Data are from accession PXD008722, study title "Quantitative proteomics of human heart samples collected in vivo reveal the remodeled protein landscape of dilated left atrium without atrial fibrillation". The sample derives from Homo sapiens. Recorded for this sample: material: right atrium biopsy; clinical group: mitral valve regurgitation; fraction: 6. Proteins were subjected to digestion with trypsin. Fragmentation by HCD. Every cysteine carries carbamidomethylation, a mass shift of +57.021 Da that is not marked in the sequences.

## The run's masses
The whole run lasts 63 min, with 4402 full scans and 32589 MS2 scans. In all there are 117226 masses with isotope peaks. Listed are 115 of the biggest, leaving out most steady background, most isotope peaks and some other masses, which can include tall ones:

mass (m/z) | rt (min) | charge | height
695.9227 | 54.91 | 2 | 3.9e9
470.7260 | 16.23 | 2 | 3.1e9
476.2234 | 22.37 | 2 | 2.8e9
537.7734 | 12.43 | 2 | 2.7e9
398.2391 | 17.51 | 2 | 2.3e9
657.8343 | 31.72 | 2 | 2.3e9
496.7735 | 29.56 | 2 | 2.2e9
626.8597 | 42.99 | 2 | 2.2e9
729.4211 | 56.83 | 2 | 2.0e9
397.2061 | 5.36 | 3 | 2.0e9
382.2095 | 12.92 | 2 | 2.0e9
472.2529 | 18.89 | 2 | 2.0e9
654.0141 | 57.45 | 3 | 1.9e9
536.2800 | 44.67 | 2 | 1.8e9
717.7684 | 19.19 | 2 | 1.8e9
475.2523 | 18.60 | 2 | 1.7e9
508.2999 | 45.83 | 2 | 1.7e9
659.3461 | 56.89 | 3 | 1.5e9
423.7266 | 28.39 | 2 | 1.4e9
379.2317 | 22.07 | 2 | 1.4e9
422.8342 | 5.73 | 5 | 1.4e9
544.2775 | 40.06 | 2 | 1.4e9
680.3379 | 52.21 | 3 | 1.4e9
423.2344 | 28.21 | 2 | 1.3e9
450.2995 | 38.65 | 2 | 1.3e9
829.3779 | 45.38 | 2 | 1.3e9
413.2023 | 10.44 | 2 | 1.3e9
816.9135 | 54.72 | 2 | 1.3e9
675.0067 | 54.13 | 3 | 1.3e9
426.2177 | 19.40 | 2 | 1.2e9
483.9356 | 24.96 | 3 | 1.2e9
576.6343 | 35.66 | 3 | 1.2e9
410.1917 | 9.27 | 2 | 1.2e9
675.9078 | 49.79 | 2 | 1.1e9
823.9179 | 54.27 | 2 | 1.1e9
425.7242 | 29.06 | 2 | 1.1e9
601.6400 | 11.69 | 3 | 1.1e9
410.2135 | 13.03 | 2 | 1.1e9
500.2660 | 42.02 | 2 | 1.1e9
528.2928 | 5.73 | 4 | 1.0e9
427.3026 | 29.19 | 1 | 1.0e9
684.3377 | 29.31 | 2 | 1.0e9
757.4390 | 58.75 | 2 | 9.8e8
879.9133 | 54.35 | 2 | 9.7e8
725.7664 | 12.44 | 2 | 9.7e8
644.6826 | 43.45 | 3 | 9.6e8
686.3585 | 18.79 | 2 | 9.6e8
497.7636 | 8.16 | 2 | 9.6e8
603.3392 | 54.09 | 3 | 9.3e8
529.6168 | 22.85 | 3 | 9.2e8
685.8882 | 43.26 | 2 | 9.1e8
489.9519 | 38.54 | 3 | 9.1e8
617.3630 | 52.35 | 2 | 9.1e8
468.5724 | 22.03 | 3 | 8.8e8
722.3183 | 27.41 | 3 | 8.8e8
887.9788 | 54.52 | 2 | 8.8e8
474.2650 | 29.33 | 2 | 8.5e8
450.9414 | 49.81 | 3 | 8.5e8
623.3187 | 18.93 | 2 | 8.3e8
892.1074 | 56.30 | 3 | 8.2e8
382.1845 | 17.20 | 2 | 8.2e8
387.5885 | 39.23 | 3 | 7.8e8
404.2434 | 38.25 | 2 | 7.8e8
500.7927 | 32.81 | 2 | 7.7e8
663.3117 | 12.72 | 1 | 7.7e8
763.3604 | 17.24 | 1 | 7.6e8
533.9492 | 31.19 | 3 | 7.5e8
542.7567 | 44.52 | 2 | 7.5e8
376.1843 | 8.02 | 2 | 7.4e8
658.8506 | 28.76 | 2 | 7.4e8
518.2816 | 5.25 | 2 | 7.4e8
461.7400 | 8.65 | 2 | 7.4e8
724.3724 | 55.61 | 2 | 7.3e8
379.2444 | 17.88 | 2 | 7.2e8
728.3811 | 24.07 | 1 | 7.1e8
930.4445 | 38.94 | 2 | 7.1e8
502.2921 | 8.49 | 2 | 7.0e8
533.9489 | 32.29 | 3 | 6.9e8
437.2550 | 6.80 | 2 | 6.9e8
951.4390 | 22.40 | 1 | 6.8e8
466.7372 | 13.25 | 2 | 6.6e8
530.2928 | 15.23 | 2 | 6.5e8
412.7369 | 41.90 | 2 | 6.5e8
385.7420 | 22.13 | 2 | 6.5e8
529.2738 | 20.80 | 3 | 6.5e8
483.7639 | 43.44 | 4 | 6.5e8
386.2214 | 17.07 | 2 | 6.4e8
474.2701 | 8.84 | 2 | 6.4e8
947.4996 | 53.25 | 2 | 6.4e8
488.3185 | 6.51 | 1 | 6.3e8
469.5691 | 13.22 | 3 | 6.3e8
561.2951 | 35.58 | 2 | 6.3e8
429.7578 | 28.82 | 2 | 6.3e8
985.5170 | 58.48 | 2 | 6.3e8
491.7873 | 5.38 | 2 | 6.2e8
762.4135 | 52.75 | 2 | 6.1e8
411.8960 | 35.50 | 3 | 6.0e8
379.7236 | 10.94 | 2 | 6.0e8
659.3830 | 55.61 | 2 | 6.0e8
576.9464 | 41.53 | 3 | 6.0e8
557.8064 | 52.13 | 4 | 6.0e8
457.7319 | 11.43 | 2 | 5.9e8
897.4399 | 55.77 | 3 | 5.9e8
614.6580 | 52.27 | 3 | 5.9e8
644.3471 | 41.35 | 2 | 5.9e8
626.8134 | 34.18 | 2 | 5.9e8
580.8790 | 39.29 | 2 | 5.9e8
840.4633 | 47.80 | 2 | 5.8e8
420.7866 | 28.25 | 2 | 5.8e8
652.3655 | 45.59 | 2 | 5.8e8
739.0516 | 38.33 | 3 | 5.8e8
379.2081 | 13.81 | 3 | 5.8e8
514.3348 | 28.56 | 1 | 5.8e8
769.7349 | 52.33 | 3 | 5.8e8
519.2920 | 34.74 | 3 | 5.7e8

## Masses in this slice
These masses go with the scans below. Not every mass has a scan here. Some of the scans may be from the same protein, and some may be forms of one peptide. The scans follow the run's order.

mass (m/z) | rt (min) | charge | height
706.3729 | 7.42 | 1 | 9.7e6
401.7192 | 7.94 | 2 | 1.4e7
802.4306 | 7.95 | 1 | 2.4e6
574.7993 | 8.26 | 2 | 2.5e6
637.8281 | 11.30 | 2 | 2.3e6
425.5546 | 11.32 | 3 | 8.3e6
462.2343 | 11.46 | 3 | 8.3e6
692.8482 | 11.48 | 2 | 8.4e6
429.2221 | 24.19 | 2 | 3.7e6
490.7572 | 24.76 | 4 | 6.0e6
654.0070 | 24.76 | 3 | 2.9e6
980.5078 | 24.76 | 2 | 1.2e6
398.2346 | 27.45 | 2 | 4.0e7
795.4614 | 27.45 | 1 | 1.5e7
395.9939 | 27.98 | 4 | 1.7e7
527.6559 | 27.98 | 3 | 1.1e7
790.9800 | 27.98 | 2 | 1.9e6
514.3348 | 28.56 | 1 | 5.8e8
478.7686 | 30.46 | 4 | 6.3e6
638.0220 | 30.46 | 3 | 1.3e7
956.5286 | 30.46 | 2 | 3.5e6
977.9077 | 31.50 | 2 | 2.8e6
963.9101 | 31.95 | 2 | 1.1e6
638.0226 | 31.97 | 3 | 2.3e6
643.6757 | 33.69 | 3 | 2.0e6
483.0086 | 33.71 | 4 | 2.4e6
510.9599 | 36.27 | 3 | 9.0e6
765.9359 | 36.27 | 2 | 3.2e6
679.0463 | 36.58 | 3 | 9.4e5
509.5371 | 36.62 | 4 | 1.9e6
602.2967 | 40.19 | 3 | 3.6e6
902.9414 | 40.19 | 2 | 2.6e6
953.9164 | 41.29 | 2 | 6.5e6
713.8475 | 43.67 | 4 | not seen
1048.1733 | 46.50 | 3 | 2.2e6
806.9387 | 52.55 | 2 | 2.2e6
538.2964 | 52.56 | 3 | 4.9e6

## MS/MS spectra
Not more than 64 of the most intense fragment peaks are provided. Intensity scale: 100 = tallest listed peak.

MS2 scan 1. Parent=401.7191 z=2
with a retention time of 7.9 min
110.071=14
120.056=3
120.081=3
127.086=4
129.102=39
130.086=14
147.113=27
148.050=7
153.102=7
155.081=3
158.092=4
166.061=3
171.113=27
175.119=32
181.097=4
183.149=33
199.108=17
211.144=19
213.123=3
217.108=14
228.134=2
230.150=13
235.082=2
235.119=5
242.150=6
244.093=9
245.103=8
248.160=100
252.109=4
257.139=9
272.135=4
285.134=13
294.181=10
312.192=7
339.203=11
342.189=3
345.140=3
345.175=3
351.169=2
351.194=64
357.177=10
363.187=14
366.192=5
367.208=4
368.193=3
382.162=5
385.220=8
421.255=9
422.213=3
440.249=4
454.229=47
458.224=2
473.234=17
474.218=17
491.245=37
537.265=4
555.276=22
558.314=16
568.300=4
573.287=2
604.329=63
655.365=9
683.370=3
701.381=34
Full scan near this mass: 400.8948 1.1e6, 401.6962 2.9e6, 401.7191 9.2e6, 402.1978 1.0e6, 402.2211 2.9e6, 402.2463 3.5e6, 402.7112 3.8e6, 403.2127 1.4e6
Annotated peaks:
147.113 y(1) +K
248.160 y(2) +T
363.187 y(3) +D
491.245 y(4) +Q
604.329 y(5) +I
701.381 y(6) +P
351.194 y(6)++
199.108 b(2) +TP
312.192 b(3) +I
440.249 b(4) +Q
555.276 b(5) +D
129.102 y(1)-H2O
130.086 y(1)-NH3
230.150 y(2)-H2O
345.175 y(3)-H2O
473.234 y(4)-H2O
474.218 y(4)-NH3
683.370 y(6)-H2O
342.189 y(6)-H2O++
181.097 b(2)-H2O
294.181 b(3)-H2O
537.265 b(5)-H2O
171.113 a(2)
183.149 int PI-CO
211.144 int PI
242.150 int IQ
244.093 int QD
339.203 int PIQ
345.140 int QDT
357.177 int IQD
454.229 int PIQD
458.224 int IQDT
Match: TPIQDTK (99%)
Source protein: Titin (TTN, Q8WZ42)

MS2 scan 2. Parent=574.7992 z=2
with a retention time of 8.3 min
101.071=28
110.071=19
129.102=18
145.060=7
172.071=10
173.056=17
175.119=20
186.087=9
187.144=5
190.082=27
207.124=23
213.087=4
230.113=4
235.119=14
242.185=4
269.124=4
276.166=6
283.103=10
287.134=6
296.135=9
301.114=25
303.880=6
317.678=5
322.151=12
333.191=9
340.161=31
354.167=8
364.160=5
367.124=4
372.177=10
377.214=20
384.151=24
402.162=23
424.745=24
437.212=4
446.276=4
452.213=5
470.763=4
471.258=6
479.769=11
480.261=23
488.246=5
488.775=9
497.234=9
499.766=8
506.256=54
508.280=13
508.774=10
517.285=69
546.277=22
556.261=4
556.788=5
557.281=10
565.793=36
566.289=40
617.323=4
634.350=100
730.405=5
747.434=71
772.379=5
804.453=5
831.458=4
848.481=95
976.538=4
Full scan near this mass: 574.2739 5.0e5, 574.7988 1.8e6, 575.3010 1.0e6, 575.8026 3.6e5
Annotated peaks:
175.119 y(1) +R
276.166 y(2) +T
377.214 y(3) +T
506.256 y(4) +E
634.350 y(5) +K
317.678 y(5)++
747.434 y(6) +L
848.481 y(7) +T
424.745 y(7)++
976.538 y(8) +Q
488.775 y(8)++
517.285 y(9)++ +G
173.056 b(2) +DG
301.114 b(3) +Q
402.162 b(4) +T
772.379 b(7) +LKE
488.246 y(4)-H2O
617.323 y(5)-NH3
730.405 y(6)-NH3
831.458 y(7)-NH3
479.769 y(8)-H2O++
480.261 y(8)-NH3++
508.280 y(9)-H2O++
508.774 y(9)-NH3++
283.103 b(3)-H2O
384.151 b(4)-H2O
497.234 b(5)-H2O
145.060 a(2)
565.793 precursor-H2O++
566.289 precursor-NH3++
186.087 int GQ
230.113 int QT
242.185 int LK
269.124 int GQT-H2O
287.134 int GQT
101.071 immonium Q
Match: DGQTLKETTR (99%)
Source protein: Titin (TTN, Q8WZ42)

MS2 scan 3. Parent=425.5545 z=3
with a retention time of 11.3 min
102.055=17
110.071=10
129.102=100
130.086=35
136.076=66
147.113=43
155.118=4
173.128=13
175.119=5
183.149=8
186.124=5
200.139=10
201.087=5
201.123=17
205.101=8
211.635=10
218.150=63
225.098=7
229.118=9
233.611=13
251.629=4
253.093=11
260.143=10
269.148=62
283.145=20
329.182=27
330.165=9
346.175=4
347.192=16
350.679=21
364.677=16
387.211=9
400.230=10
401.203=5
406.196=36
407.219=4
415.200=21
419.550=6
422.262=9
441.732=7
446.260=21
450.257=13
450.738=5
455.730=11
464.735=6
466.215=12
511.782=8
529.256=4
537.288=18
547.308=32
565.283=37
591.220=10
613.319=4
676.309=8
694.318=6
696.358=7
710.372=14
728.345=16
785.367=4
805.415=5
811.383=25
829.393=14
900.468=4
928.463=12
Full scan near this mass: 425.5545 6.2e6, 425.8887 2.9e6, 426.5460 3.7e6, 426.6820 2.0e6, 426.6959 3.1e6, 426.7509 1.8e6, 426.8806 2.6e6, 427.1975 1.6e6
Annotated peaks:
147.113 y(1) +K
218.150 y(2) +A
347.192 y(3) +E
446.260 y(4) +V
547.308 y(5) +T
710.372 y(6) +Y
511.782 y(9)++ +RGV
387.211 y(10)+++ +H
253.093 b(2) +DH
205.101 b(3)++ +R
466.215 b(4) +G
233.611 b(4)++
565.283 b(5) +V
283.145 b(5)++
728.345 b(6) +Y
364.677 b(6)++
829.393 b(7) +T
415.200 b(7)++
928.463 b(8) +V
464.735 b(8)++
529.256 b(9)++ +E
129.102 y(1)-H2O
130.086 y(1)-NH3
200.139 y(2)-H2O
201.123 y(2)-NH3
329.182 y(3)-H2O
330.165 y(3)-NH3
811.383 b(7)-H2O
406.196 b(7)-H2O++
455.730 b(8)-H2O++
225.098 a(2)
537.288 a(5)
900.468 a(8)
419.550 precursor-H2O+++
201.087 int EA
229.118 int VE
401.203 int TVEA
450.257 int HRGV
102.055 immonium E
110.071 immonium H
136.076 immonium Y
Match: DHRGVYTVEAK (99%)
Source protein: Titin (TTN, Q8WZ42)

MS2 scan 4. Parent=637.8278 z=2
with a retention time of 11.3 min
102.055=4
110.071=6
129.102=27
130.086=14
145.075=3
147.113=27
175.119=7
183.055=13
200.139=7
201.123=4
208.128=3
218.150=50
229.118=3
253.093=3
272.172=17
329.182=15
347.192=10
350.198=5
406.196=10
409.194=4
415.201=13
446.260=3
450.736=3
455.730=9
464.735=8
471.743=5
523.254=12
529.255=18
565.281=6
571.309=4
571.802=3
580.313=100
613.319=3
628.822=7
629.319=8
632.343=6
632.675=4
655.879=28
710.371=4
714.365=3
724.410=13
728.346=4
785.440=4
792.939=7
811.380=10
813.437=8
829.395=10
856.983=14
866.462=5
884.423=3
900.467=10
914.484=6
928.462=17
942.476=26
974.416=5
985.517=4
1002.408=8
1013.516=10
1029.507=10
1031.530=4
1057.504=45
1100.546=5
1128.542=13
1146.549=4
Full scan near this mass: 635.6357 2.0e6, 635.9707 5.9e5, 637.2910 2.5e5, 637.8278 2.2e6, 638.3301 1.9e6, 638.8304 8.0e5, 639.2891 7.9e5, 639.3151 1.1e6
The same neutral mass as scan 3, in a different charge state and at about the same time. The peaks in common include that scan's b(8), b(8)++, b(9)++, y(1), y(2), y(3), y(4) and y(6).
Annotated peaks:
147.113 y(1) +K
218.150 y(2) +A
347.192 y(3) +E
446.260 y(4) +V
710.371 y(6) +YT
866.462 y(8) +GV
580.313 y(10)++ +HR
253.093 b(2) +DH
409.194 b(3) +R
565.281 b(5) +GV
728.346 b(6) +Y
829.395 b(7) +T
415.201 b(7)++
928.462 b(8) +V
464.735 b(8)++
1057.504 b(9) +E
529.255 b(9)++
1128.542 b(10) +A
129.102 y(1)-H2O
130.086 y(1)-NH3
200.139 y(2)-H2O
201.123 y(2)-NH3
329.182 y(3)-H2O
571.309 y(10)-H2O++
571.802 y(10)-NH3++
811.380 b(7)-H2O
406.196 b(7)-H2O++
455.730 b(8)-H2O++
900.467 a(8)
1029.507 a(9)
1100.546 a(10)
628.822 precursor-H2O++
629.319 precursor-NH3++
229.118 int VE
102.055 immonium E
110.071 immonium H
Match: DHRGVYTVEAK (99%)
Source protein: Titin (TTN, Q8WZ42)

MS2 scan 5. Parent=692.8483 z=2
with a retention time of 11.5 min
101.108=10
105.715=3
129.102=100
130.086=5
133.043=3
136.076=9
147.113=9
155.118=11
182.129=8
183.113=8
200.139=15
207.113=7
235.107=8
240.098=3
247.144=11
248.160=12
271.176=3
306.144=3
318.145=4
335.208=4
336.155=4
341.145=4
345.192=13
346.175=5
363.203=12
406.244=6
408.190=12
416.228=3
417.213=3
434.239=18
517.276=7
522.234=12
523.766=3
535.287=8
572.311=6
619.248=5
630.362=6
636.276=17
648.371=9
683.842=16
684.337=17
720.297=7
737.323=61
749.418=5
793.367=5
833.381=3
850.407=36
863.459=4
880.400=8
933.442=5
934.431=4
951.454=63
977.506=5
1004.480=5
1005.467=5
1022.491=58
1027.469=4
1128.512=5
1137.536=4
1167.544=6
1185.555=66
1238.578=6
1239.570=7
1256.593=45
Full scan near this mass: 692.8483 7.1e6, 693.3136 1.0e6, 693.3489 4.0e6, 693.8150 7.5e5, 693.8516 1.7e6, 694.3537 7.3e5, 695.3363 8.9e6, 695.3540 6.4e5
Annotated peaks:
147.113 y(1) +K
248.160 y(2) +T
408.190 y(3) +C
522.234 y(4) +N
636.276 y(5) +N
737.323 y(6) +T
850.407 y(7) +I
951.454 y(8) +T
1022.491 y(9) +A
1185.555 y(10) +Y
1256.593 y(11) +A
200.139 b(2) +KA
363.203 b(3) +Y
434.239 b(4) +A
535.287 b(5) +T
648.371 b(6) +I
749.418 b(7) +T
863.459 b(8) +N
977.506 b(9) +N
1137.536 b(10) +C
1238.578 b(11) +T
129.102 y(1)-H2O
130.086 y(1)-NH3
619.248 y(5)-NH3
720.297 y(6)-NH3
833.381 y(7)-NH3
933.442 y(8)-H2O
934.431 y(8)-NH3
1004.480 y(9)-H2O
1005.467 y(9)-NH3
1167.544 y(10)-H2O
1239.570 y(11)-NH3
182.129 b(2)-H2O
183.113 b(2)-NH3
345.192 b(3)-H2O
346.175 b(3)-NH3
416.228 b(4)-H2O
417.213 b(4)-NH3
517.276 b(5)-H2O
630.362 b(6)-H2O
101.108 a(1)
335.208 a(3)
406.244 a(4)
683.842 precursor-H2O++
684.337 precursor-NH3++
207.113 int AY-CO
235.107 int AY
306.144 int AYA
318.145 int YAT-H2O
336.155 int YAT
133.043 immonium C(cam)
136.076 immonium Y
Match: KAYATITNNCTK (99%)
Source protein: Titin (TTN, Q8WZ42)

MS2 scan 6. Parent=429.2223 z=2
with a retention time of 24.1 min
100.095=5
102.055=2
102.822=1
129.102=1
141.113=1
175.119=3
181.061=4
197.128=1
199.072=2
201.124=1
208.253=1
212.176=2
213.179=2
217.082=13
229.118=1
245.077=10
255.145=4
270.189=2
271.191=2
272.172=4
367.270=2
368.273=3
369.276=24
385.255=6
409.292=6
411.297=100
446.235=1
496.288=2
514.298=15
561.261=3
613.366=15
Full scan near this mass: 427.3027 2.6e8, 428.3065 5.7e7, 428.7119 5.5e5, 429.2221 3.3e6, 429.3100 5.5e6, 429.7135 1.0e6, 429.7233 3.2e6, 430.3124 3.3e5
Annotated peaks:
175.119 y(1) +R
272.172 y(2) +P
385.255 y(3) +L
514.298 y(4) +E
613.366 y(5) +V
245.077 b(2) +DE
255.145 y(2)-NH3
496.288 y(4)-H2O
217.082 a(2)
102.055 immonium E
Match: DEVELPR (99%)
Source protein: Titin (TTN, Q8WZ42)

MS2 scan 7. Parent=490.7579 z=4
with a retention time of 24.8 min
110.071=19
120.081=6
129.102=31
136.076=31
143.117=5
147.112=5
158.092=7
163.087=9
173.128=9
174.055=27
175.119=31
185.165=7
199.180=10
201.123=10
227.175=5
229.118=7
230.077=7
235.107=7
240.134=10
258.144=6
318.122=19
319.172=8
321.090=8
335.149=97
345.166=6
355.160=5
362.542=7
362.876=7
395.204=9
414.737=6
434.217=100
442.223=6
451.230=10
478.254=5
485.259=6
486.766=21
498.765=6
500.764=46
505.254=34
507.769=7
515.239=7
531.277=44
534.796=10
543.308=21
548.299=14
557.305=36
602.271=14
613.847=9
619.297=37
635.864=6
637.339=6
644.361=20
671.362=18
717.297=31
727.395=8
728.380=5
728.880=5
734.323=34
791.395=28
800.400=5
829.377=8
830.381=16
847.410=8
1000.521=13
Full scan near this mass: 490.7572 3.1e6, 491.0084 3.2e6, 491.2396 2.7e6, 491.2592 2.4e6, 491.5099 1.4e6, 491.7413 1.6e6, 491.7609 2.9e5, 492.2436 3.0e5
Annotated peaks:
175.119 y(1) +R
335.149 y(2) +C
434.217 y(3) +V
505.254 y(4) +A
619.297 y(5) +N
734.323 y(6) +D
847.410 y(7) +L
258.144 b(2) +KE
395.204 b(3) +H
637.339 b(6) +GGK
319.172 b(6)++
800.400 b(7) +Y
451.230 b(8)++ +T
1000.521 b(9) +V
500.764 b(9)++
557.305 b(10)++ +I
613.847 b(11)++ +L
671.362 b(12)++ +D
728.380 b(13)++ +N
158.092 y(1)-NH3
318.122 y(2)-NH3
602.271 y(5)-NH3
717.297 y(6)-NH3
830.381 y(7)-NH3
240.134 b(2)-H2O
442.223 b(8)-H2O++
548.299 b(10)-H2O++
173.128 int TV-CO
199.180 int IL-CO
201.123 int TV
227.175 int IL
229.118 int LD
230.077 int DN
110.071 immonium H
136.076 immonium Y
728.880 b(13)++ iso1
Match: KEHGGKYTVILDNAVCR (99%)
Source protein: Titin (TTN, Q8WZ42)

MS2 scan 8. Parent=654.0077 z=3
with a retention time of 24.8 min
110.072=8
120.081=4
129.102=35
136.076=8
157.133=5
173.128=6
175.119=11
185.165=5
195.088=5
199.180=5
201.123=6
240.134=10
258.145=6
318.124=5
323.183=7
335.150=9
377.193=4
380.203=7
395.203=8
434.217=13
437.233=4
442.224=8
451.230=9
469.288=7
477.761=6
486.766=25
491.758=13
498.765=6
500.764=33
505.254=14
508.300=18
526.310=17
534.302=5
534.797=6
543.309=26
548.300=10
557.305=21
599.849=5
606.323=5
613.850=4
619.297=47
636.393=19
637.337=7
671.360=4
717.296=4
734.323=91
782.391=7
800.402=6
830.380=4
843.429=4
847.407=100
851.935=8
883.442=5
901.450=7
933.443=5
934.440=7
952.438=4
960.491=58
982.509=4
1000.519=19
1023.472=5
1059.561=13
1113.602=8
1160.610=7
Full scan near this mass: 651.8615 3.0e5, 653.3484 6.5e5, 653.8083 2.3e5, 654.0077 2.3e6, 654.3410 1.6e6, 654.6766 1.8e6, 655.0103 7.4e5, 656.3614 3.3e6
Same neutral mass as scan 7, in a different charge state and at about the same time. Recurring here: scan 7's b(12)++, y(1), y(2), y(3), y(4), y(5), y(6) and y(7).
Annotated peaks:
175.119 y(1) +R
335.150 y(2) +C
434.217 y(3) +V
505.254 y(4) +A
619.297 y(5) +N
734.323 y(6) +D
847.407 y(7) +L
960.491 y(8) +I
1059.561 y(9) +V
1160.610 y(10) +T
851.935 y(15)++
258.145 b(2) +KE
395.203 b(3) +H
637.337 b(6) +GGK
800.402 b(7) +Y
901.450 b(8) +T
451.230 b(8)++
1000.519 b(9) +V
500.764 b(9)++
1113.602 b(10) +I
557.305 b(10)++
613.850 b(11)++ +L
671.360 b(12)++ +D
318.124 y(2)-NH3
717.296 y(6)-NH3
830.380 y(7)-NH3
843.429 y(15)-NH3++
240.134 b(2)-H2O
377.193 b(3)-H2O
782.391 b(7)-H2O
883.442 b(8)-H2O
442.224 b(8)-H2O++
982.509 b(9)-H2O
491.758 b(9)-H2O++
548.300 b(10)-H2O++
173.128 int TV-CO
195.088 int HG
201.123 int TV
380.203 int HGGK
110.072 immonium H
136.076 immonium Y
Match: KEHGGKYTVILDNAVCR (99%)
Source protein: Titin (TTN, Q8WZ42)

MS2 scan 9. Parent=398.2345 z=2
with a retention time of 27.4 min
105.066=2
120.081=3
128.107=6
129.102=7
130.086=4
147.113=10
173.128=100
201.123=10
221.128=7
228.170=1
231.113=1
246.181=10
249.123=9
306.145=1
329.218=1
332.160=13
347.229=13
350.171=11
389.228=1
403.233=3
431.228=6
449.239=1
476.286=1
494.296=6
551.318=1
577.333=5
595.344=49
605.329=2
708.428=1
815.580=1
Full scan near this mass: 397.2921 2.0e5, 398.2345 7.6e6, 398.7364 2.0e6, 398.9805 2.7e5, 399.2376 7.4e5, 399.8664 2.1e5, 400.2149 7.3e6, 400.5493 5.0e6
Annotated peaks:
147.113 y(1) +K
246.181 y(2) +V
347.229 y(3) +T
494.296 y(4) +F
595.344 y(5) +T
708.428 y(6) +I
201.123 b(2) +SI
449.239 b(4) +TF
129.102 y(1)-H2O
130.086 y(1)-NH3
228.170 y(2)-H2O
329.218 y(3)-H2O
476.286 y(4)-H2O
577.333 y(5)-H2O
431.228 b(4)-H2O
173.128 a(2)
389.228 precursor-H2O++
221.128 int TF-CO
231.113 int TF-H2O
249.123 int TF
332.160 int TFT-H2O
350.171 int TFT
120.081 immonium F
Match: SITFTVK (99%)
Source protein: Titin (TTN, Q8WZ42)

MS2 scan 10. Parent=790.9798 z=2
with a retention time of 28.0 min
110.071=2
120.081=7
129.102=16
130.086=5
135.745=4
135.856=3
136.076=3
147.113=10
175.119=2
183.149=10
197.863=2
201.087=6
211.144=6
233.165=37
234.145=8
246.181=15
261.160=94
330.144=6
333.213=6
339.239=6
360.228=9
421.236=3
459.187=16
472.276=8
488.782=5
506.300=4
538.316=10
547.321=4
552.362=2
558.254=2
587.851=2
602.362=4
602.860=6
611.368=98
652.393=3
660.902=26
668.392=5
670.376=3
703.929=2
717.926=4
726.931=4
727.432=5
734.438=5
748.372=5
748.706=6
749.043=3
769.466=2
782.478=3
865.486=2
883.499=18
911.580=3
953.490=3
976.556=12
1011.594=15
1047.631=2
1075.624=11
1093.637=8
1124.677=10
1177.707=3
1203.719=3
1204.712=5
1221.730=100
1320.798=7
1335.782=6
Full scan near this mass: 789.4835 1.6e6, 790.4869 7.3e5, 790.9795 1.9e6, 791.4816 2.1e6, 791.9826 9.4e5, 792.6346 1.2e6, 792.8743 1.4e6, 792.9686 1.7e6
Annotated peaks:
147.113 y(1) +K
246.181 y(2) +V
472.276 y(4) +PE
670.376 y(6) +PT
883.499 y(8) +GR
1011.594 y(9) +K
506.300 y(9)++
1124.677 y(10) +I
1221.730 y(11) +P
611.368 y(11)++
1320.798 y(12) +V
660.902 y(12)++
734.438 y(13)++ +F
261.160 b(2) +LF
360.228 b(3) +V
911.580 b(8)
1335.782 b(12)
668.392 b(12)++
717.926 b(13)++ +V
129.102 y(1)-H2O
130.086 y(1)-NH3
865.486 y(8)-H2O
1203.719 y(11)-H2O
1204.712 y(11)-NH3
602.362 y(11)-H2O++
602.860 y(11)-NH3++
652.393 y(12)-NH3++
233.165 a(2)
183.149 int PI-CO
211.144 int PI
339.239 int PIK
552.362 int PIKGR
120.081 immonium F
Match: LFVPIKGRPTPEVK (99%)
Source protein: Titin (TTN, Q8WZ42)

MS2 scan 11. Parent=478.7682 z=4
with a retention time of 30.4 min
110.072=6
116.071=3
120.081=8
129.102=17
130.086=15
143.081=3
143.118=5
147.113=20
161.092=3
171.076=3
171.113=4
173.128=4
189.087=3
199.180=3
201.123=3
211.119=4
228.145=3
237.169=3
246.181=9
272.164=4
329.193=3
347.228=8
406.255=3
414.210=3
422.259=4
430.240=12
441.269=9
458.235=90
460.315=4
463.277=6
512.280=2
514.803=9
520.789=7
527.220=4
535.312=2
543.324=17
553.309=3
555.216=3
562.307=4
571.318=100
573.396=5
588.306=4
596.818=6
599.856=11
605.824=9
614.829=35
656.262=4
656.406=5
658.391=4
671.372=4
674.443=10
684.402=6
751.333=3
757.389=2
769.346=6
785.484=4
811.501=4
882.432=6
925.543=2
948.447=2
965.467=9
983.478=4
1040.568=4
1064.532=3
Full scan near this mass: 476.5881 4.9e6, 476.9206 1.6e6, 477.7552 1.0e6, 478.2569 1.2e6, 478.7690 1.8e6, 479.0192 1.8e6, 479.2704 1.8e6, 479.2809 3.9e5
Annotated peaks:
147.113 y(1) +K
246.181 y(2) +V
347.228 y(3) +T
460.315 y(4) +L
573.396 y(5) +L
674.443 y(6) +T
811.501 y(7) +H
406.255 y(7)++
925.543 y(8) +N
463.277 y(8)++
1040.568 y(9) +D
520.789 y(9)++
614.829 y(11)++ +ST
671.372 y(12)++ +I
562.307 y(15)+++ +TEI
228.145 b(2) +AR
329.193 b(3) +T
458.235 b(4) +E
571.318 b(5) +I
684.402 b(6) +I
129.102 y(1)-H2O
130.086 y(1)-NH3
512.280 y(9)-NH3++
605.824 y(11)-H2O++
211.119 b(2)-NH3
553.309 b(5)-H2O
430.240 a(4)
543.324 a(5)
656.406 a(6)
161.092 int ST-CO
171.076 int ST-H2O
173.128 int IS-CO
189.087 int ST
201.123 int IS
110.072 immonium H
Match: ARTEIISTDNHTLLTVK (99%)
Source protein: Titin (TTN, Q8WZ42)

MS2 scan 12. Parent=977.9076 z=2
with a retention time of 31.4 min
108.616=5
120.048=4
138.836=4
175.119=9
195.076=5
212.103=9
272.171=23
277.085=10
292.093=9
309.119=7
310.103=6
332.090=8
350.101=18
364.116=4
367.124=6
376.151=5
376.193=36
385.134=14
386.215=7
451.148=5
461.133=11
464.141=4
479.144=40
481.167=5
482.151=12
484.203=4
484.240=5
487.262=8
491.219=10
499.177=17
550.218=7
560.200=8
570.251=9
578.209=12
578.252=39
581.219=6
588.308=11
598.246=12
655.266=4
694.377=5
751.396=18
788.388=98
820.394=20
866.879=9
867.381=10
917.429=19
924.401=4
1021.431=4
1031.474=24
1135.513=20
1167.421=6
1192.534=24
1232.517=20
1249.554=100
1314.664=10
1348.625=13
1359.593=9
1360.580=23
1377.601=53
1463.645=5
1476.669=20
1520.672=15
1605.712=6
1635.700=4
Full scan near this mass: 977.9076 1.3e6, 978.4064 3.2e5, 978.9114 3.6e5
Annotated peaks:
175.119 y(1) +R
376.193 y(4) +GGS
491.219 y(5) +D
578.252 y(6) +S
788.388 y(8) +PI
917.429 y(9) +E
1031.474 y(10) +N
1249.554 y(11) +W[Dioxidation]
1377.601 y(12) +Q
1476.669 y(13) +V
1605.712 y(14) +E
350.101 b(3) +DSM[Oxidation]
479.144 b(4) +E
578.209 b(5) +V
1167.421 b(9)
1232.517 y(11)-NH3
1359.593 y(12)-H2O
1360.580 y(12)-NH3
332.090 b(3)-H2O
461.133 b(4)-H2O
560.200 b(5)-H2O
451.148 a(4)
550.218 a(5)
277.085 int M[Oxidation]E
364.116 int SM[Oxidation]E
376.151 int M[Oxidation]EV
Match: DSM[Oxidation]EVQW[Dioxidation]NEPISDGGSR (90%)
Source protein: Titin (TTN, Q8WZ42)

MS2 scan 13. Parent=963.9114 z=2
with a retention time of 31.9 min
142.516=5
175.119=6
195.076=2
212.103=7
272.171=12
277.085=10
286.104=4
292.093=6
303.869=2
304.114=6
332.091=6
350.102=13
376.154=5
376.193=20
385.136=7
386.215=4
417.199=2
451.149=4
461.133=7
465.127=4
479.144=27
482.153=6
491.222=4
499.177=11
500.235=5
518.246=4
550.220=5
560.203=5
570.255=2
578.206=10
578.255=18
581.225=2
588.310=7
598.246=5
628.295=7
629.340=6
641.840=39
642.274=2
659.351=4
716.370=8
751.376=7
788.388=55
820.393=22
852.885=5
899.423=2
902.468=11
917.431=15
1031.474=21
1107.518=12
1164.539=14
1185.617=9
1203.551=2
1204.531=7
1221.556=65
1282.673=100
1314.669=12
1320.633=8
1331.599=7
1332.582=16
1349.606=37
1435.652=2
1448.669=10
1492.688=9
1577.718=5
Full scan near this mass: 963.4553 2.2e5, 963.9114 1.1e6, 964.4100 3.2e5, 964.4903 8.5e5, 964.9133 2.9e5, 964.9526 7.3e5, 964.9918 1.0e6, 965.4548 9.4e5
Compared with scan 12, this peptide measures about 27.99 Da lighter. Shared peaks include scan 12's b(5), y(1), y(4), y(5), y(6), y(8), y(9) and y(10). Moved by the same mass: scan 12's y(11) to 1221.556, y(12) to 1349.606, y(13) to 1448.669, y(14) to 1577.718.
Annotated peaks:
175.119 y(1) +R
376.193 y(4) +GGS
491.222 y(5) +D
578.255 y(6) +S
788.388 y(8) +PI
917.431 y(9) +E
1031.474 y(10) +N
1221.556 y(11) +W[Trp->Kynurenin]
1349.606 y(12) +Q
1448.669 y(13) +V
1577.718 y(14) +E
350.102 b(3) +DSM[Oxidation]
479.144 b(4) +E
578.206 b(5) +V
899.423 y(9)-H2O
1204.531 y(11)-NH3
1331.599 y(12)-H2O
1332.582 y(12)-NH3
286.104 b(3)-CH4SO
332.091 b(3)-H2O
461.133 b(4)-H2O
560.203 b(5)-H2O
642.274 b(6)-CH4SO
451.149 a(4)
550.220 a(5)
277.085 int M[Oxidation]E
376.154 int M[Oxidation]EV
Match: DSM[Oxidation]EVQW[Trp->Kynurenin]NEPISDGGSR (90%)
Source protein: Titin (TTN, Q8WZ42)

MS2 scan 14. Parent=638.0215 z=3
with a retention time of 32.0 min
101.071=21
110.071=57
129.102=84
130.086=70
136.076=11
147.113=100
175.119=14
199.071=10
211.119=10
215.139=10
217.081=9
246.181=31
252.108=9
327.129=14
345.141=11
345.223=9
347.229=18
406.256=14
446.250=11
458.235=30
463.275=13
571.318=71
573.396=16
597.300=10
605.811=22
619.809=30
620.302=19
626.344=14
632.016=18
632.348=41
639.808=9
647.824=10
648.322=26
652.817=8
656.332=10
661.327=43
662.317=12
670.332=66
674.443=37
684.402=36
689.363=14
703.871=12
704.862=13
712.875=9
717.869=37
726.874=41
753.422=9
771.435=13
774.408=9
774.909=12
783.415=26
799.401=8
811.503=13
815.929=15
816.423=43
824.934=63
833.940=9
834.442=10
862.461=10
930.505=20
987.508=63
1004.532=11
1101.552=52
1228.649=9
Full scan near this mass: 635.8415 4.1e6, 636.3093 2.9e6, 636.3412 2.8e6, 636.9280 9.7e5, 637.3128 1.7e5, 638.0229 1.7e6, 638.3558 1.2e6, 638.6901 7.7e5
Same neutral mass as scan 11, in a different charge state, but 2 min later. Shared peaks include scan 11's y(1), y(2), y(3), y(5), y(6), y(7), y(7)++ and y(8)++.
Annotated peaks:
147.113 y(1) +K
246.181 y(2) +V
347.229 y(3) +T
573.396 y(5) +LL
674.443 y(6) +T
811.503 y(7) +H
406.256 y(7)++
463.275 y(8)++ +N
1228.649 y(11) +STD
458.235 b(4)
571.318 b(5) +I
684.402 b(6) +I
771.435 b(7) +S
987.508 b(9) +TD
1101.552 b(10) +N
619.809 b(11)++ +H
670.332 b(12)++ +T
726.874 b(13)++ +L
783.415 b(14)++ +L
833.940 b(15)++ +T
129.102 y(1)-H2O
130.086 y(1)-NH3
834.442 y(15)-NH3++
211.119 b(2)-NH3
753.422 b(7)-H2O
661.327 b(12)-H2O++
717.869 b(13)-H2O++
774.408 b(14)-H2O++
774.909 b(14)-NH3++
824.934 b(15)-H2O++
632.016 precursor-H2O+++
632.348 precursor-NH3+++
199.071 int TD-H2O
215.139 int TL
217.081 int TD
252.108 int NH
110.071 immonium H
Match: ARTEIISTDNHTLLTVK (99%)
Source protein: Titin (TTN, Q8WZ42)

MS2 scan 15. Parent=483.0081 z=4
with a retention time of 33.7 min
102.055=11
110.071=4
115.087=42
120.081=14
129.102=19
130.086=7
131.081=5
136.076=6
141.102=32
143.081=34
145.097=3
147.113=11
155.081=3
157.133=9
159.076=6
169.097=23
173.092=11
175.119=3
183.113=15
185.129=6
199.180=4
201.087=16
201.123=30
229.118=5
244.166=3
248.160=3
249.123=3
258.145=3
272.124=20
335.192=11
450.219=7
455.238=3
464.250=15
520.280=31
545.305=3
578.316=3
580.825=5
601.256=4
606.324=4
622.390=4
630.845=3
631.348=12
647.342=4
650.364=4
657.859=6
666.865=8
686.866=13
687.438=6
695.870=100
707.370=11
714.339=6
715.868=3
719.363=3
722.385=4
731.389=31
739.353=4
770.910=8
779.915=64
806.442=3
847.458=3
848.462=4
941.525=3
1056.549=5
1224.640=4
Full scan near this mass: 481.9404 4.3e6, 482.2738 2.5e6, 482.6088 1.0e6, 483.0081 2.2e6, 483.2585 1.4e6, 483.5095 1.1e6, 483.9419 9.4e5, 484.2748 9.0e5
Annotated peaks:
147.113 y(1) +K
248.160 y(2) +T
335.192 y(3) +S
450.219 y(4) +D
578.316 y(5) +K
455.238 y(8)++ +LSM
647.342 y(11)++ +IRD
695.870 y(12)++ +P
464.250 y(12)+++
731.389 y(13)++ +A
779.915 y(14)++ +P
520.280 y(14)+++
143.081 b(2) +AA
272.124 b(3) +E
129.102 y(1)-H2O
130.086 y(1)-NH3
686.866 y(12)-H2O++
722.385 y(13)-H2O++
770.910 y(14)-H2O++
115.087 a(2)
141.102 int PA-CO
169.097 int PA
173.092 int AE-CO
183.113 int LS-H2O
201.087 int AE
201.123 int LS
229.118 int EV
650.364 int PAPIRD
102.055 immonium E
Match: AAEVPAPIRDLSMKDSTK (99%)
Source protein: Titin (TTN, Q8WZ42)

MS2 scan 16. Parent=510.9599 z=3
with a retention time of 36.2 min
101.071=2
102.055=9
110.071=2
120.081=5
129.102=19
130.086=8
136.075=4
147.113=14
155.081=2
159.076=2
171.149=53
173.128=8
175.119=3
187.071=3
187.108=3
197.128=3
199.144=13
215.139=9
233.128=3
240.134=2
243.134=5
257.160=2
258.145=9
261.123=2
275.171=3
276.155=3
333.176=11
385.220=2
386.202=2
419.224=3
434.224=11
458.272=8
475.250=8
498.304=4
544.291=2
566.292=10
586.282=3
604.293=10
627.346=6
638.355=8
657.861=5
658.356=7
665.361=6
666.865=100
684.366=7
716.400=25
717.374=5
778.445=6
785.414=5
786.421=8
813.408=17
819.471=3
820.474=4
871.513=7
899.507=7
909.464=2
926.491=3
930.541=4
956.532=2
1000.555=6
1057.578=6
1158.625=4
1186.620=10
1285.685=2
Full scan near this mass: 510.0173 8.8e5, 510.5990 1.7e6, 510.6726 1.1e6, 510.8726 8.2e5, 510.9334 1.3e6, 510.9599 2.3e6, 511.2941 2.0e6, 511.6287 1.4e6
Annotated peaks:
147.113 y(1) +K
276.155 y(2) +E
333.176 y(3) +G
434.224 y(4) +T
909.464 y(8)
638.355 y(11)++ +PIR
666.865 y(12)++ +G
716.400 y(13)++ +V
199.144 b(2) +VV
129.102 y(1)-H2O
130.086 y(1)-NH3
258.145 y(2)-H2O
657.861 y(12)-H2O++
658.356 y(12)-NH3++
684.366 b(13)-NH3++
171.149 a(2)
155.081 int GP
159.076 int TG
187.071 int GE
197.128 int IT-H2O
215.139 int IT
386.202 int NITG
102.055 immonium E
120.081 immonium F
Match: VVGPIRFTNITGEK (99%)
Source protein: Titin (TTN, Q8WZ42)
Likely also present: VRELEGELEAEQK [z=3] - y(2) 275.171, b(3) 385.220, y(4) 475.250, b(4) 498.304, y(5) 604.293, b(5) 627.346, y(6) 717.374, b(7) 813.408, b(8) 926.491

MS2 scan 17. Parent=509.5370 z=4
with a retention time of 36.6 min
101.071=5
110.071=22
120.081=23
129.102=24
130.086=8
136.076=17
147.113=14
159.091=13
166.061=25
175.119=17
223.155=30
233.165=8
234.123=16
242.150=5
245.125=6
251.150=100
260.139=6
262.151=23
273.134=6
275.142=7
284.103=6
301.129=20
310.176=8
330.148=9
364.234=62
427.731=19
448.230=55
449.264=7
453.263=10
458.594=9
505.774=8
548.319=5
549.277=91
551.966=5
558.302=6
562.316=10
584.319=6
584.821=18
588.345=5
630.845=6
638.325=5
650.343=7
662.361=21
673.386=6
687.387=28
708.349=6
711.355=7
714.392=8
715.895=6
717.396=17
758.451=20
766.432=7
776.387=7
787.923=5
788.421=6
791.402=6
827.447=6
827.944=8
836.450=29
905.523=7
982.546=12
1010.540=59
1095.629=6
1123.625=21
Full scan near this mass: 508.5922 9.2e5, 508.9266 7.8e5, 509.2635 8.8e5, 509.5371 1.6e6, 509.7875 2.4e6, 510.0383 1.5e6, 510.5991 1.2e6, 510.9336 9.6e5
Annotated peaks:
175.119 y(1) +R
262.151 y(2) +S
448.230 y(3) +W
549.277 y(4) +T
275.142 y(4)++
662.361 y(5) +I
791.402 y(6) +E
650.343 y(11)++
714.392 y(12)++ +K
787.923 y(13)++ +F
836.450 y(14)++ +P
251.150 b(2) +IH
364.234 b(3) +I
687.387 b(12)++
458.594 b(12)+++
245.125 y(2)-NH3
827.447 y(14)-H2O++
827.944 y(14)-NH3++
223.155 a(2)
110.071 immonium H
120.081 immonium F
159.091 immonium W
788.421 y(13)++ iso1
Match: IHIPFKGRPTPEITWSR (99%)
Source protein: Titin (TTN, Q8WZ42)

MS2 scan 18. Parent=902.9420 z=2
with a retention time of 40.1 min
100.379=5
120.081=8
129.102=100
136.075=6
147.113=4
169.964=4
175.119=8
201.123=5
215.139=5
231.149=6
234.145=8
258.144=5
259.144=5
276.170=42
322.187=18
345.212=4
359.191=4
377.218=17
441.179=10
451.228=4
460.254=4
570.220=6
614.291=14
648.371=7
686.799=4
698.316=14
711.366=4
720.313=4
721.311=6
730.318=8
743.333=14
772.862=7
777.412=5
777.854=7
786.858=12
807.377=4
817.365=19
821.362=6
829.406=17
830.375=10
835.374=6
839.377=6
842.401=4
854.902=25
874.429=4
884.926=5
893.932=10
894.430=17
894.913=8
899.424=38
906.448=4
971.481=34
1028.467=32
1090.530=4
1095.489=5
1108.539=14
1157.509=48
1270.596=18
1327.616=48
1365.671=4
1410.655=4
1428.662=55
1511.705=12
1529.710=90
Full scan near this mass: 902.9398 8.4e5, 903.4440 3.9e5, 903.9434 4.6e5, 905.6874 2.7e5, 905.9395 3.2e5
Annotated peaks:
175.119 y(1) +R
322.187 y(2) +F
451.228 y(3) +E
614.291 y(4) +Y
743.333 y(5) +E
842.401 y(6) +V
899.424 y(7) +G
1028.467 y(8) +E
1157.509 y(9) +E
1270.596 y(10) +L
1327.616 y(11) +G
1428.662 y(12) +T
1529.710 y(13) +T
829.406 y(14)++ +K
276.170 b(2) +FK
377.218 b(3) +T
648.371 b(6) +TGL
777.412 b(7) +E
906.448 b(8) +E
1410.655 y(12)-H2O
1511.705 y(13)-H2O
259.144 b(2)-NH3
460.254 b(4)-H2O
807.377 b(14)-NH3++
893.932 precursor-H2O++
894.430 precursor-NH3++
120.081 immonium F
136.075 immonium Y
Match: FKTTGLEEGVEYEFR (99%)
Source protein: Titin (TTN, Q8WZ42)

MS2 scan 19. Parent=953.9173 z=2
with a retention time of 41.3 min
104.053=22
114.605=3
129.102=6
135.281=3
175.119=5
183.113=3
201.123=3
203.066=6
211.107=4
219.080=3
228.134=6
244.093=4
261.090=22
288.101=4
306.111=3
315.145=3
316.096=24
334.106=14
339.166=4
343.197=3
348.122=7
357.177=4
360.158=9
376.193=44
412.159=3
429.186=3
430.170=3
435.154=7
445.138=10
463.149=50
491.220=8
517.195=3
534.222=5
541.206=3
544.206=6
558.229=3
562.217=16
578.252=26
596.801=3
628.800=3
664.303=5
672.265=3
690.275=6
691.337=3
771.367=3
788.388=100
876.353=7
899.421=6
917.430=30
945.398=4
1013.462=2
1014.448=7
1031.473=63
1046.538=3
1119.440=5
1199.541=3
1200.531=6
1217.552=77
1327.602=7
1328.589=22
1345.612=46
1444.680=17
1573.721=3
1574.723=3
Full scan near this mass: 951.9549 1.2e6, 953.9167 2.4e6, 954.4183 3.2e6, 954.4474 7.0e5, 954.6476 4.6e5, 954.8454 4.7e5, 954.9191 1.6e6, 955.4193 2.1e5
Relative to scan 13, the neutral mass is about 19.99 Da lighter. Shared peaks include scan 13's y(1), y(4), y(5), y(6), y(8), y(9) and y(10).
Annotated peaks:
175.119 y(1) +R
376.193 y(4) +GGS
491.220 y(5) +D
578.252 y(6) +S
691.337 y(7) +I
788.388 y(8) +P
917.430 y(9) +E
1031.473 y(10) +N
1217.552 y(11) +W
1345.612 y(12) +Q
1444.680 y(13) +V
1573.721 y(14) +E
203.066 b(2) +DS
334.106 b(3) +M
463.149 b(4) +E
562.217 b(5) +V
690.275 b(6) +Q
876.353 b(7) +W
1119.440 b(9) +NE
771.367 y(8)-NH3
899.421 y(9)-H2O
1013.462 y(10)-H2O
1014.448 y(10)-NH3
1199.541 y(11)-H2O
1200.531 y(11)-NH3
1327.602 y(12)-H2O
1328.589 y(12)-NH3
664.303 y(12)-H2O++
316.096 b(3)-H2O
445.138 b(4)-H2O
544.206 b(5)-H2O
672.265 b(6)-H2O
306.111 a(3)
435.154 a(4)
534.222 a(5)
945.398 precursor-NH3++
183.113 int IS-H2O
201.123 int IS
219.080 int SM
228.134 int VQ
244.093 int NE
261.090 int ME
315.145 int QW
339.166 int EVQ-H2O
348.122 int SME
357.177 int EVQ
360.158 int MEV
412.159 int WNE-H2O
429.186 int QWN
430.170 int WNE
558.229 int QWNE
104.053 immonium M
1574.723 y(14) iso1
Match: DSMEVQWNEPISDGGSR (99%)
Source protein: Titin (TTN, Q8WZ42)

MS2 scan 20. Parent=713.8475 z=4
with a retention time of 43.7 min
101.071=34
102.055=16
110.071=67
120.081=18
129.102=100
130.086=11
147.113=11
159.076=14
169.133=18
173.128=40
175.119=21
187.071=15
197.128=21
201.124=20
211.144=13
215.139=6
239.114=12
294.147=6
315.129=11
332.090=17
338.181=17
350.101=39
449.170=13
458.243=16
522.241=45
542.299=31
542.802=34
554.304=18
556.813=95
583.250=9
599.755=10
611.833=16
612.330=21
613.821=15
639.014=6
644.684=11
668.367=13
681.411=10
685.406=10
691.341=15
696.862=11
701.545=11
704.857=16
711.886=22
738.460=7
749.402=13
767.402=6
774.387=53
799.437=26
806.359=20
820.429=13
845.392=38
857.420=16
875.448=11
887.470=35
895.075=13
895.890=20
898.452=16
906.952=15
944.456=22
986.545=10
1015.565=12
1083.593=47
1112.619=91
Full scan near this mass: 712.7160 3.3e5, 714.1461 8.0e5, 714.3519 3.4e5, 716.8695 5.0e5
Annotated peaks:
175.119 y(1) +R
554.304 y(4) +HLE
774.387 y(6) +GY
887.470 y(7) +I
986.545 y(8) +V
1083.593 y(9) +P
542.299 y(9)++
350.101 b(3) +DSM[Oxidation]
449.170 b(4) +V
691.341 y(13)-NH3++
332.090 b(3)-H2O
101.071 immonium Q
102.055 immonium E
110.071 immonium H
542.802 y(9)++ iso1
Match: DSM[Oxidation]VIQWHEPVNNGGSPVIGYHLER isolated at M+2 (85%) or another sequence or form (15%)
Source protein: Titin (TTN, Q8WZ42)

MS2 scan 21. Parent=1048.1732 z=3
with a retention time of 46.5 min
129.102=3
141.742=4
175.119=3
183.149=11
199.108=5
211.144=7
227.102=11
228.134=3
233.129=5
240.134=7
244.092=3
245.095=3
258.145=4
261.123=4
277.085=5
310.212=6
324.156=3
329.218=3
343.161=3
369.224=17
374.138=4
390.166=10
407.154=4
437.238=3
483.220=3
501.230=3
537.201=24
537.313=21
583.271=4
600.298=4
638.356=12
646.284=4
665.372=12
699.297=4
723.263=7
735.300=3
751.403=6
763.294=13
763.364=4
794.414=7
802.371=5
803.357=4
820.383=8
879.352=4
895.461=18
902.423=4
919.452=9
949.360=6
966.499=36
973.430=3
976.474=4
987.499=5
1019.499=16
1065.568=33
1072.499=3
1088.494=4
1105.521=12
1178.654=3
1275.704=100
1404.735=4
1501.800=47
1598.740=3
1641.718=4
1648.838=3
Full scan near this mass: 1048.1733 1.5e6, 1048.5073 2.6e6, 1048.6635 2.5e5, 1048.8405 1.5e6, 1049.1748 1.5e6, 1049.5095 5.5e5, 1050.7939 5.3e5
Annotated peaks:
175.119 y(1) +R
369.224 y(3) +PP
537.313 y(5) +PA
665.372 y(6) +Q
794.414 y(7) +E
895.461 y(8) +T
966.499 y(9) +A
1065.568 y(10) +V
1178.654 y(11) +I
1275.704 y(12) +P
638.356 y(12)++
1404.735 y(13) +E
1501.800 y(14) +P
751.403 y(14)++
1648.838 y(15) +M[Oxidation]
1019.499 y(18)++ +PYE
258.145 b(3) +VSA
600.298 b(6) +VNE
763.364 b(7) +Y
820.383 b(8) +G
919.452 b(9) +V
976.474 b(10) +G
1105.521 b(11) +E
1641.718 b(15)
987.499 y(18)-CH4SO++
240.134 b(3)-H2O
583.271 b(6)-NH3
802.371 b(8)-H2O
803.357 b(8)-NH3
902.423 b(9)-NH3
1088.494 b(11)-NH3
183.149 int PI-CO
199.108 int EP-CO
211.144 int PI
227.102 int EP
233.129 int PY-CO
244.092 int NE
245.095 int M[Oxidation]P
261.123 int PY
277.085 int EM[Oxidation]
310.212 int PIV
324.156 int PEP
343.161 int VNE
374.138 int EM[Oxidation]P
390.166 int EPY
407.154 int NEY
437.238 int PEPI
537.201 int PYEM[Oxidation]
763.294 int PYEM[Oxidation]PE
Match: VSAVNEYGVGEPYEM[Oxidation]PEPIVATEQPAPPR (99%)
Source protein: Titin (TTN, Q8WZ42)

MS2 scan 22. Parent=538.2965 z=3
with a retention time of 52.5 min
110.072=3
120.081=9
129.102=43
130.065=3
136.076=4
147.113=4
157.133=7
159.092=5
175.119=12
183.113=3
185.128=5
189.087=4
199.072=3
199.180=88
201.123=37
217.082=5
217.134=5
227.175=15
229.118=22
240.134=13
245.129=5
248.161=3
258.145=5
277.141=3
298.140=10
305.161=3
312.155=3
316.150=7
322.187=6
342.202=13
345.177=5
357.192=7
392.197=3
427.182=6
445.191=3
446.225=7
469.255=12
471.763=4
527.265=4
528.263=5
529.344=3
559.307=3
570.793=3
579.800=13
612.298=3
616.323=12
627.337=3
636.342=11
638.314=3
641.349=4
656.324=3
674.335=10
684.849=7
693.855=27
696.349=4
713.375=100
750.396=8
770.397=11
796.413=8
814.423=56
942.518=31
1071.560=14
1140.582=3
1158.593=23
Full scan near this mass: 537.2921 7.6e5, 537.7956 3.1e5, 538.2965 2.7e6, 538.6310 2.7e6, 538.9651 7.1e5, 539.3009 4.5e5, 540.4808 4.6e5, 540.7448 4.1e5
Annotated peaks:
175.119 y(1) +R
322.187 y(2) +F
469.255 y(3) +F
616.323 y(4) +F
713.375 y(5) +P
357.192 y(5)++
814.423 y(6) +T
942.518 y(7) +K
471.763 y(7)++
1071.560 y(8) +E
1158.593 y(9) +S
579.800 y(9)++
636.342 y(10)++ +L
693.855 y(11)++ +D
750.396 y(12)++ +I
227.175 b(2) +LI
342.202 b(3) +D
305.161 y(2)-NH3
696.349 y(5)-NH3
796.413 y(6)-H2O
1140.582 y(9)-H2O
570.793 y(9)-H2O++
627.337 y(10)-H2O++
684.849 y(11)-H2O++
199.180 a(2)
183.113 int LS-H2O
189.087 int SE-CO
199.072 int SE-H2O
201.123 int LS
217.082 int SE
217.134 int PF-CO
229.118 int ID
240.134 int EK-H2O
245.129 int PF
258.145 int EK
298.140 int DLS-H2O
316.150 int DLS
345.177 int SEK
392.197 int PFF
445.191 int DLSE
446.225 int SEKT
120.081 immonium F
Match: LIDLSEKTPFFFR (99%)
Source protein: Titin (TTN, Q8WZ42)

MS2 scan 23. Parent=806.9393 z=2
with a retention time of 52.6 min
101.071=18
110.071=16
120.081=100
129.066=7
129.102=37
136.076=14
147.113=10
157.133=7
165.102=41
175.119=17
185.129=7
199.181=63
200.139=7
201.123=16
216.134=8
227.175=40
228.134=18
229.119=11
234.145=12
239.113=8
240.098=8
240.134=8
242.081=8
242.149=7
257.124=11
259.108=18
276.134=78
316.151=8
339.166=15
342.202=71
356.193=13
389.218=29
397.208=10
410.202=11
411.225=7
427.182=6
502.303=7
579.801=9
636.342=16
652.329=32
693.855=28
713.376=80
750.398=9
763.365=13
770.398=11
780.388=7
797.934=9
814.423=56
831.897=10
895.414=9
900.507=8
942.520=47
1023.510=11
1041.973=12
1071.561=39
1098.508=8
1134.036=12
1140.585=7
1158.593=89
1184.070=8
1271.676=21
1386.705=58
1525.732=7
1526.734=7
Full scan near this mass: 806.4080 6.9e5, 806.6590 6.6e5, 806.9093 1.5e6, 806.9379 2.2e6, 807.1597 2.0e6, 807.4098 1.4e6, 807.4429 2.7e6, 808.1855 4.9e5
Same neutral mass as scan 22, in a different charge state and at about the same time. Shared peaks include scan 22's y(6), y(7), y(8), y(9), y(9)++, y(10)++, y(11)++ and y(12)++.
Annotated peaks:
175.119 y(1) +R
713.376 y(5)
814.423 y(6) +T
942.520 y(7) +K
1071.561 y(8) +E
1158.593 y(9) +S
579.801 y(9)++
1271.676 y(10) +L
636.342 y(10)++
1386.705 y(11) +D
693.855 y(11)++
750.398 y(12)++ +I
227.175 b(2) +LI
342.202 b(3) +D
900.507 b(8)
1140.585 y(9)-H2O
199.181 a(2)
797.934 precursor-H2O++
201.123 int LS
229.119 int ID
316.151 int DLS
120.081 immonium F
Match: LIDLSEKTPFFFR (99%)
Source protein: Titin (TTN, Q8WZ42)

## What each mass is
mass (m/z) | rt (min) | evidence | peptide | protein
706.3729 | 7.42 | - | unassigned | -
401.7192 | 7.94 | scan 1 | TPIQDTK | TTN
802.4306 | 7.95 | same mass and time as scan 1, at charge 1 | TPIQDTK | TTN
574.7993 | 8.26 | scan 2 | DGQTLKETTR | TTN
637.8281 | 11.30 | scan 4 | DHRGVYTVEAK | TTN
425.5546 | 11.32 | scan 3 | DHRGVYTVEAK | TTN
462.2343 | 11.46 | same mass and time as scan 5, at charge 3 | KAYATITNNCTK | TTN
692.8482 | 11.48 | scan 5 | KAYATITNNCTK | TTN
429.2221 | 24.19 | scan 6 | DEVELPR | TTN
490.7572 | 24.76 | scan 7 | KEHGGKYTVILDNAVCR | TTN
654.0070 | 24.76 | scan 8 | KEHGGKYTVILDNAVCR | TTN
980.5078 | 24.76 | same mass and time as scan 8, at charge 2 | KEHGGKYTVILDNAVCR | TTN
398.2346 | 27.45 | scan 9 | SITFTVK | TTN
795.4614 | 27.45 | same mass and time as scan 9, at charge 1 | SITFTVK | TTN
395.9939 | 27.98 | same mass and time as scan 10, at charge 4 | LFVPIKGRPTPEVK | TTN
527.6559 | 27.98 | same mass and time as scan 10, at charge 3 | LFVPIKGRPTPEVK | TTN
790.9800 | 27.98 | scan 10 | LFVPIKGRPTPEVK | TTN
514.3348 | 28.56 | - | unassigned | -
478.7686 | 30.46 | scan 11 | ARTEIISTDNHTLLTVK | TTN
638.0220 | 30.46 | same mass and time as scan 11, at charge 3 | ARTEIISTDNHTLLTVK | TTN
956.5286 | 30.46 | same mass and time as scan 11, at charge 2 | ARTEIISTDNHTLLTVK | TTN
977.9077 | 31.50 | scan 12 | DSM[Oxidation]EVQW[Dioxidation]NEPISDGGSR | TTN
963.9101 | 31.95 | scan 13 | DSM[Oxidation]EVQW[Trp->Kynurenin]NEPISDGGSR | TTN
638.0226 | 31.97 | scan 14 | ARTEIISTDNHTLLTVK | TTN
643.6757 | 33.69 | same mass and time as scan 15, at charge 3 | AAEVPAPIRDLSMKDSTK | TTN
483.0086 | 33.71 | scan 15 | AAEVPAPIRDLSMKDSTK | TTN
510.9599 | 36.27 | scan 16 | VVGPIRFTNITGEK | TTN
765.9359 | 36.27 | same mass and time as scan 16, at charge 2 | VVGPIRFTNITGEK | TTN
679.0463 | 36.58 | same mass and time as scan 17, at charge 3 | IHIPFKGRPTPEITWSR | TTN
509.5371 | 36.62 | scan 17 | IHIPFKGRPTPEITWSR | TTN
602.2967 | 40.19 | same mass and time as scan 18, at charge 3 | FKTTGLEEGVEYEFR | TTN
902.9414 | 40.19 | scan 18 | FKTTGLEEGVEYEFR | TTN
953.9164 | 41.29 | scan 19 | DSMEVQWNEPISDGGSR | TTN
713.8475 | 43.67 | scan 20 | DSM[Oxidation]VIQWHEPVNNGGSPVIGYHLER isolated at M+2 | TTN
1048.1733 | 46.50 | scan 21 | VSAVNEYGVGEPYEM[Oxidation]PEPIVATEQPAPPR | TTN
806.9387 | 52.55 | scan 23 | LIDLSEKTPFFFR | TTN
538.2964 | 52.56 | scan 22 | LIDLSEKTPFFFR | TTN

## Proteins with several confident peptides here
- Scans 1, 2, 3, 4, 5, 6, 7, 8, 9, 10, 11, 12, 13, 14, 15, 16, 17, 18, 19, 20, 21, 22 and 23: 17 peptides of Titin (TTN, Q8WZ42). These scans cover residues 23282-23298, 23327-23341, 23889-23902, 24364-24388, 24545-24551, 24971-24987, 25484-25490, 26170-26181, 26358-26367, 26761-26777, 28353-28365, 28386-28403, 28555-28571, 28951-28961, 28982-28995, 29365-29371 and 29449-29477 of its 34350 residues.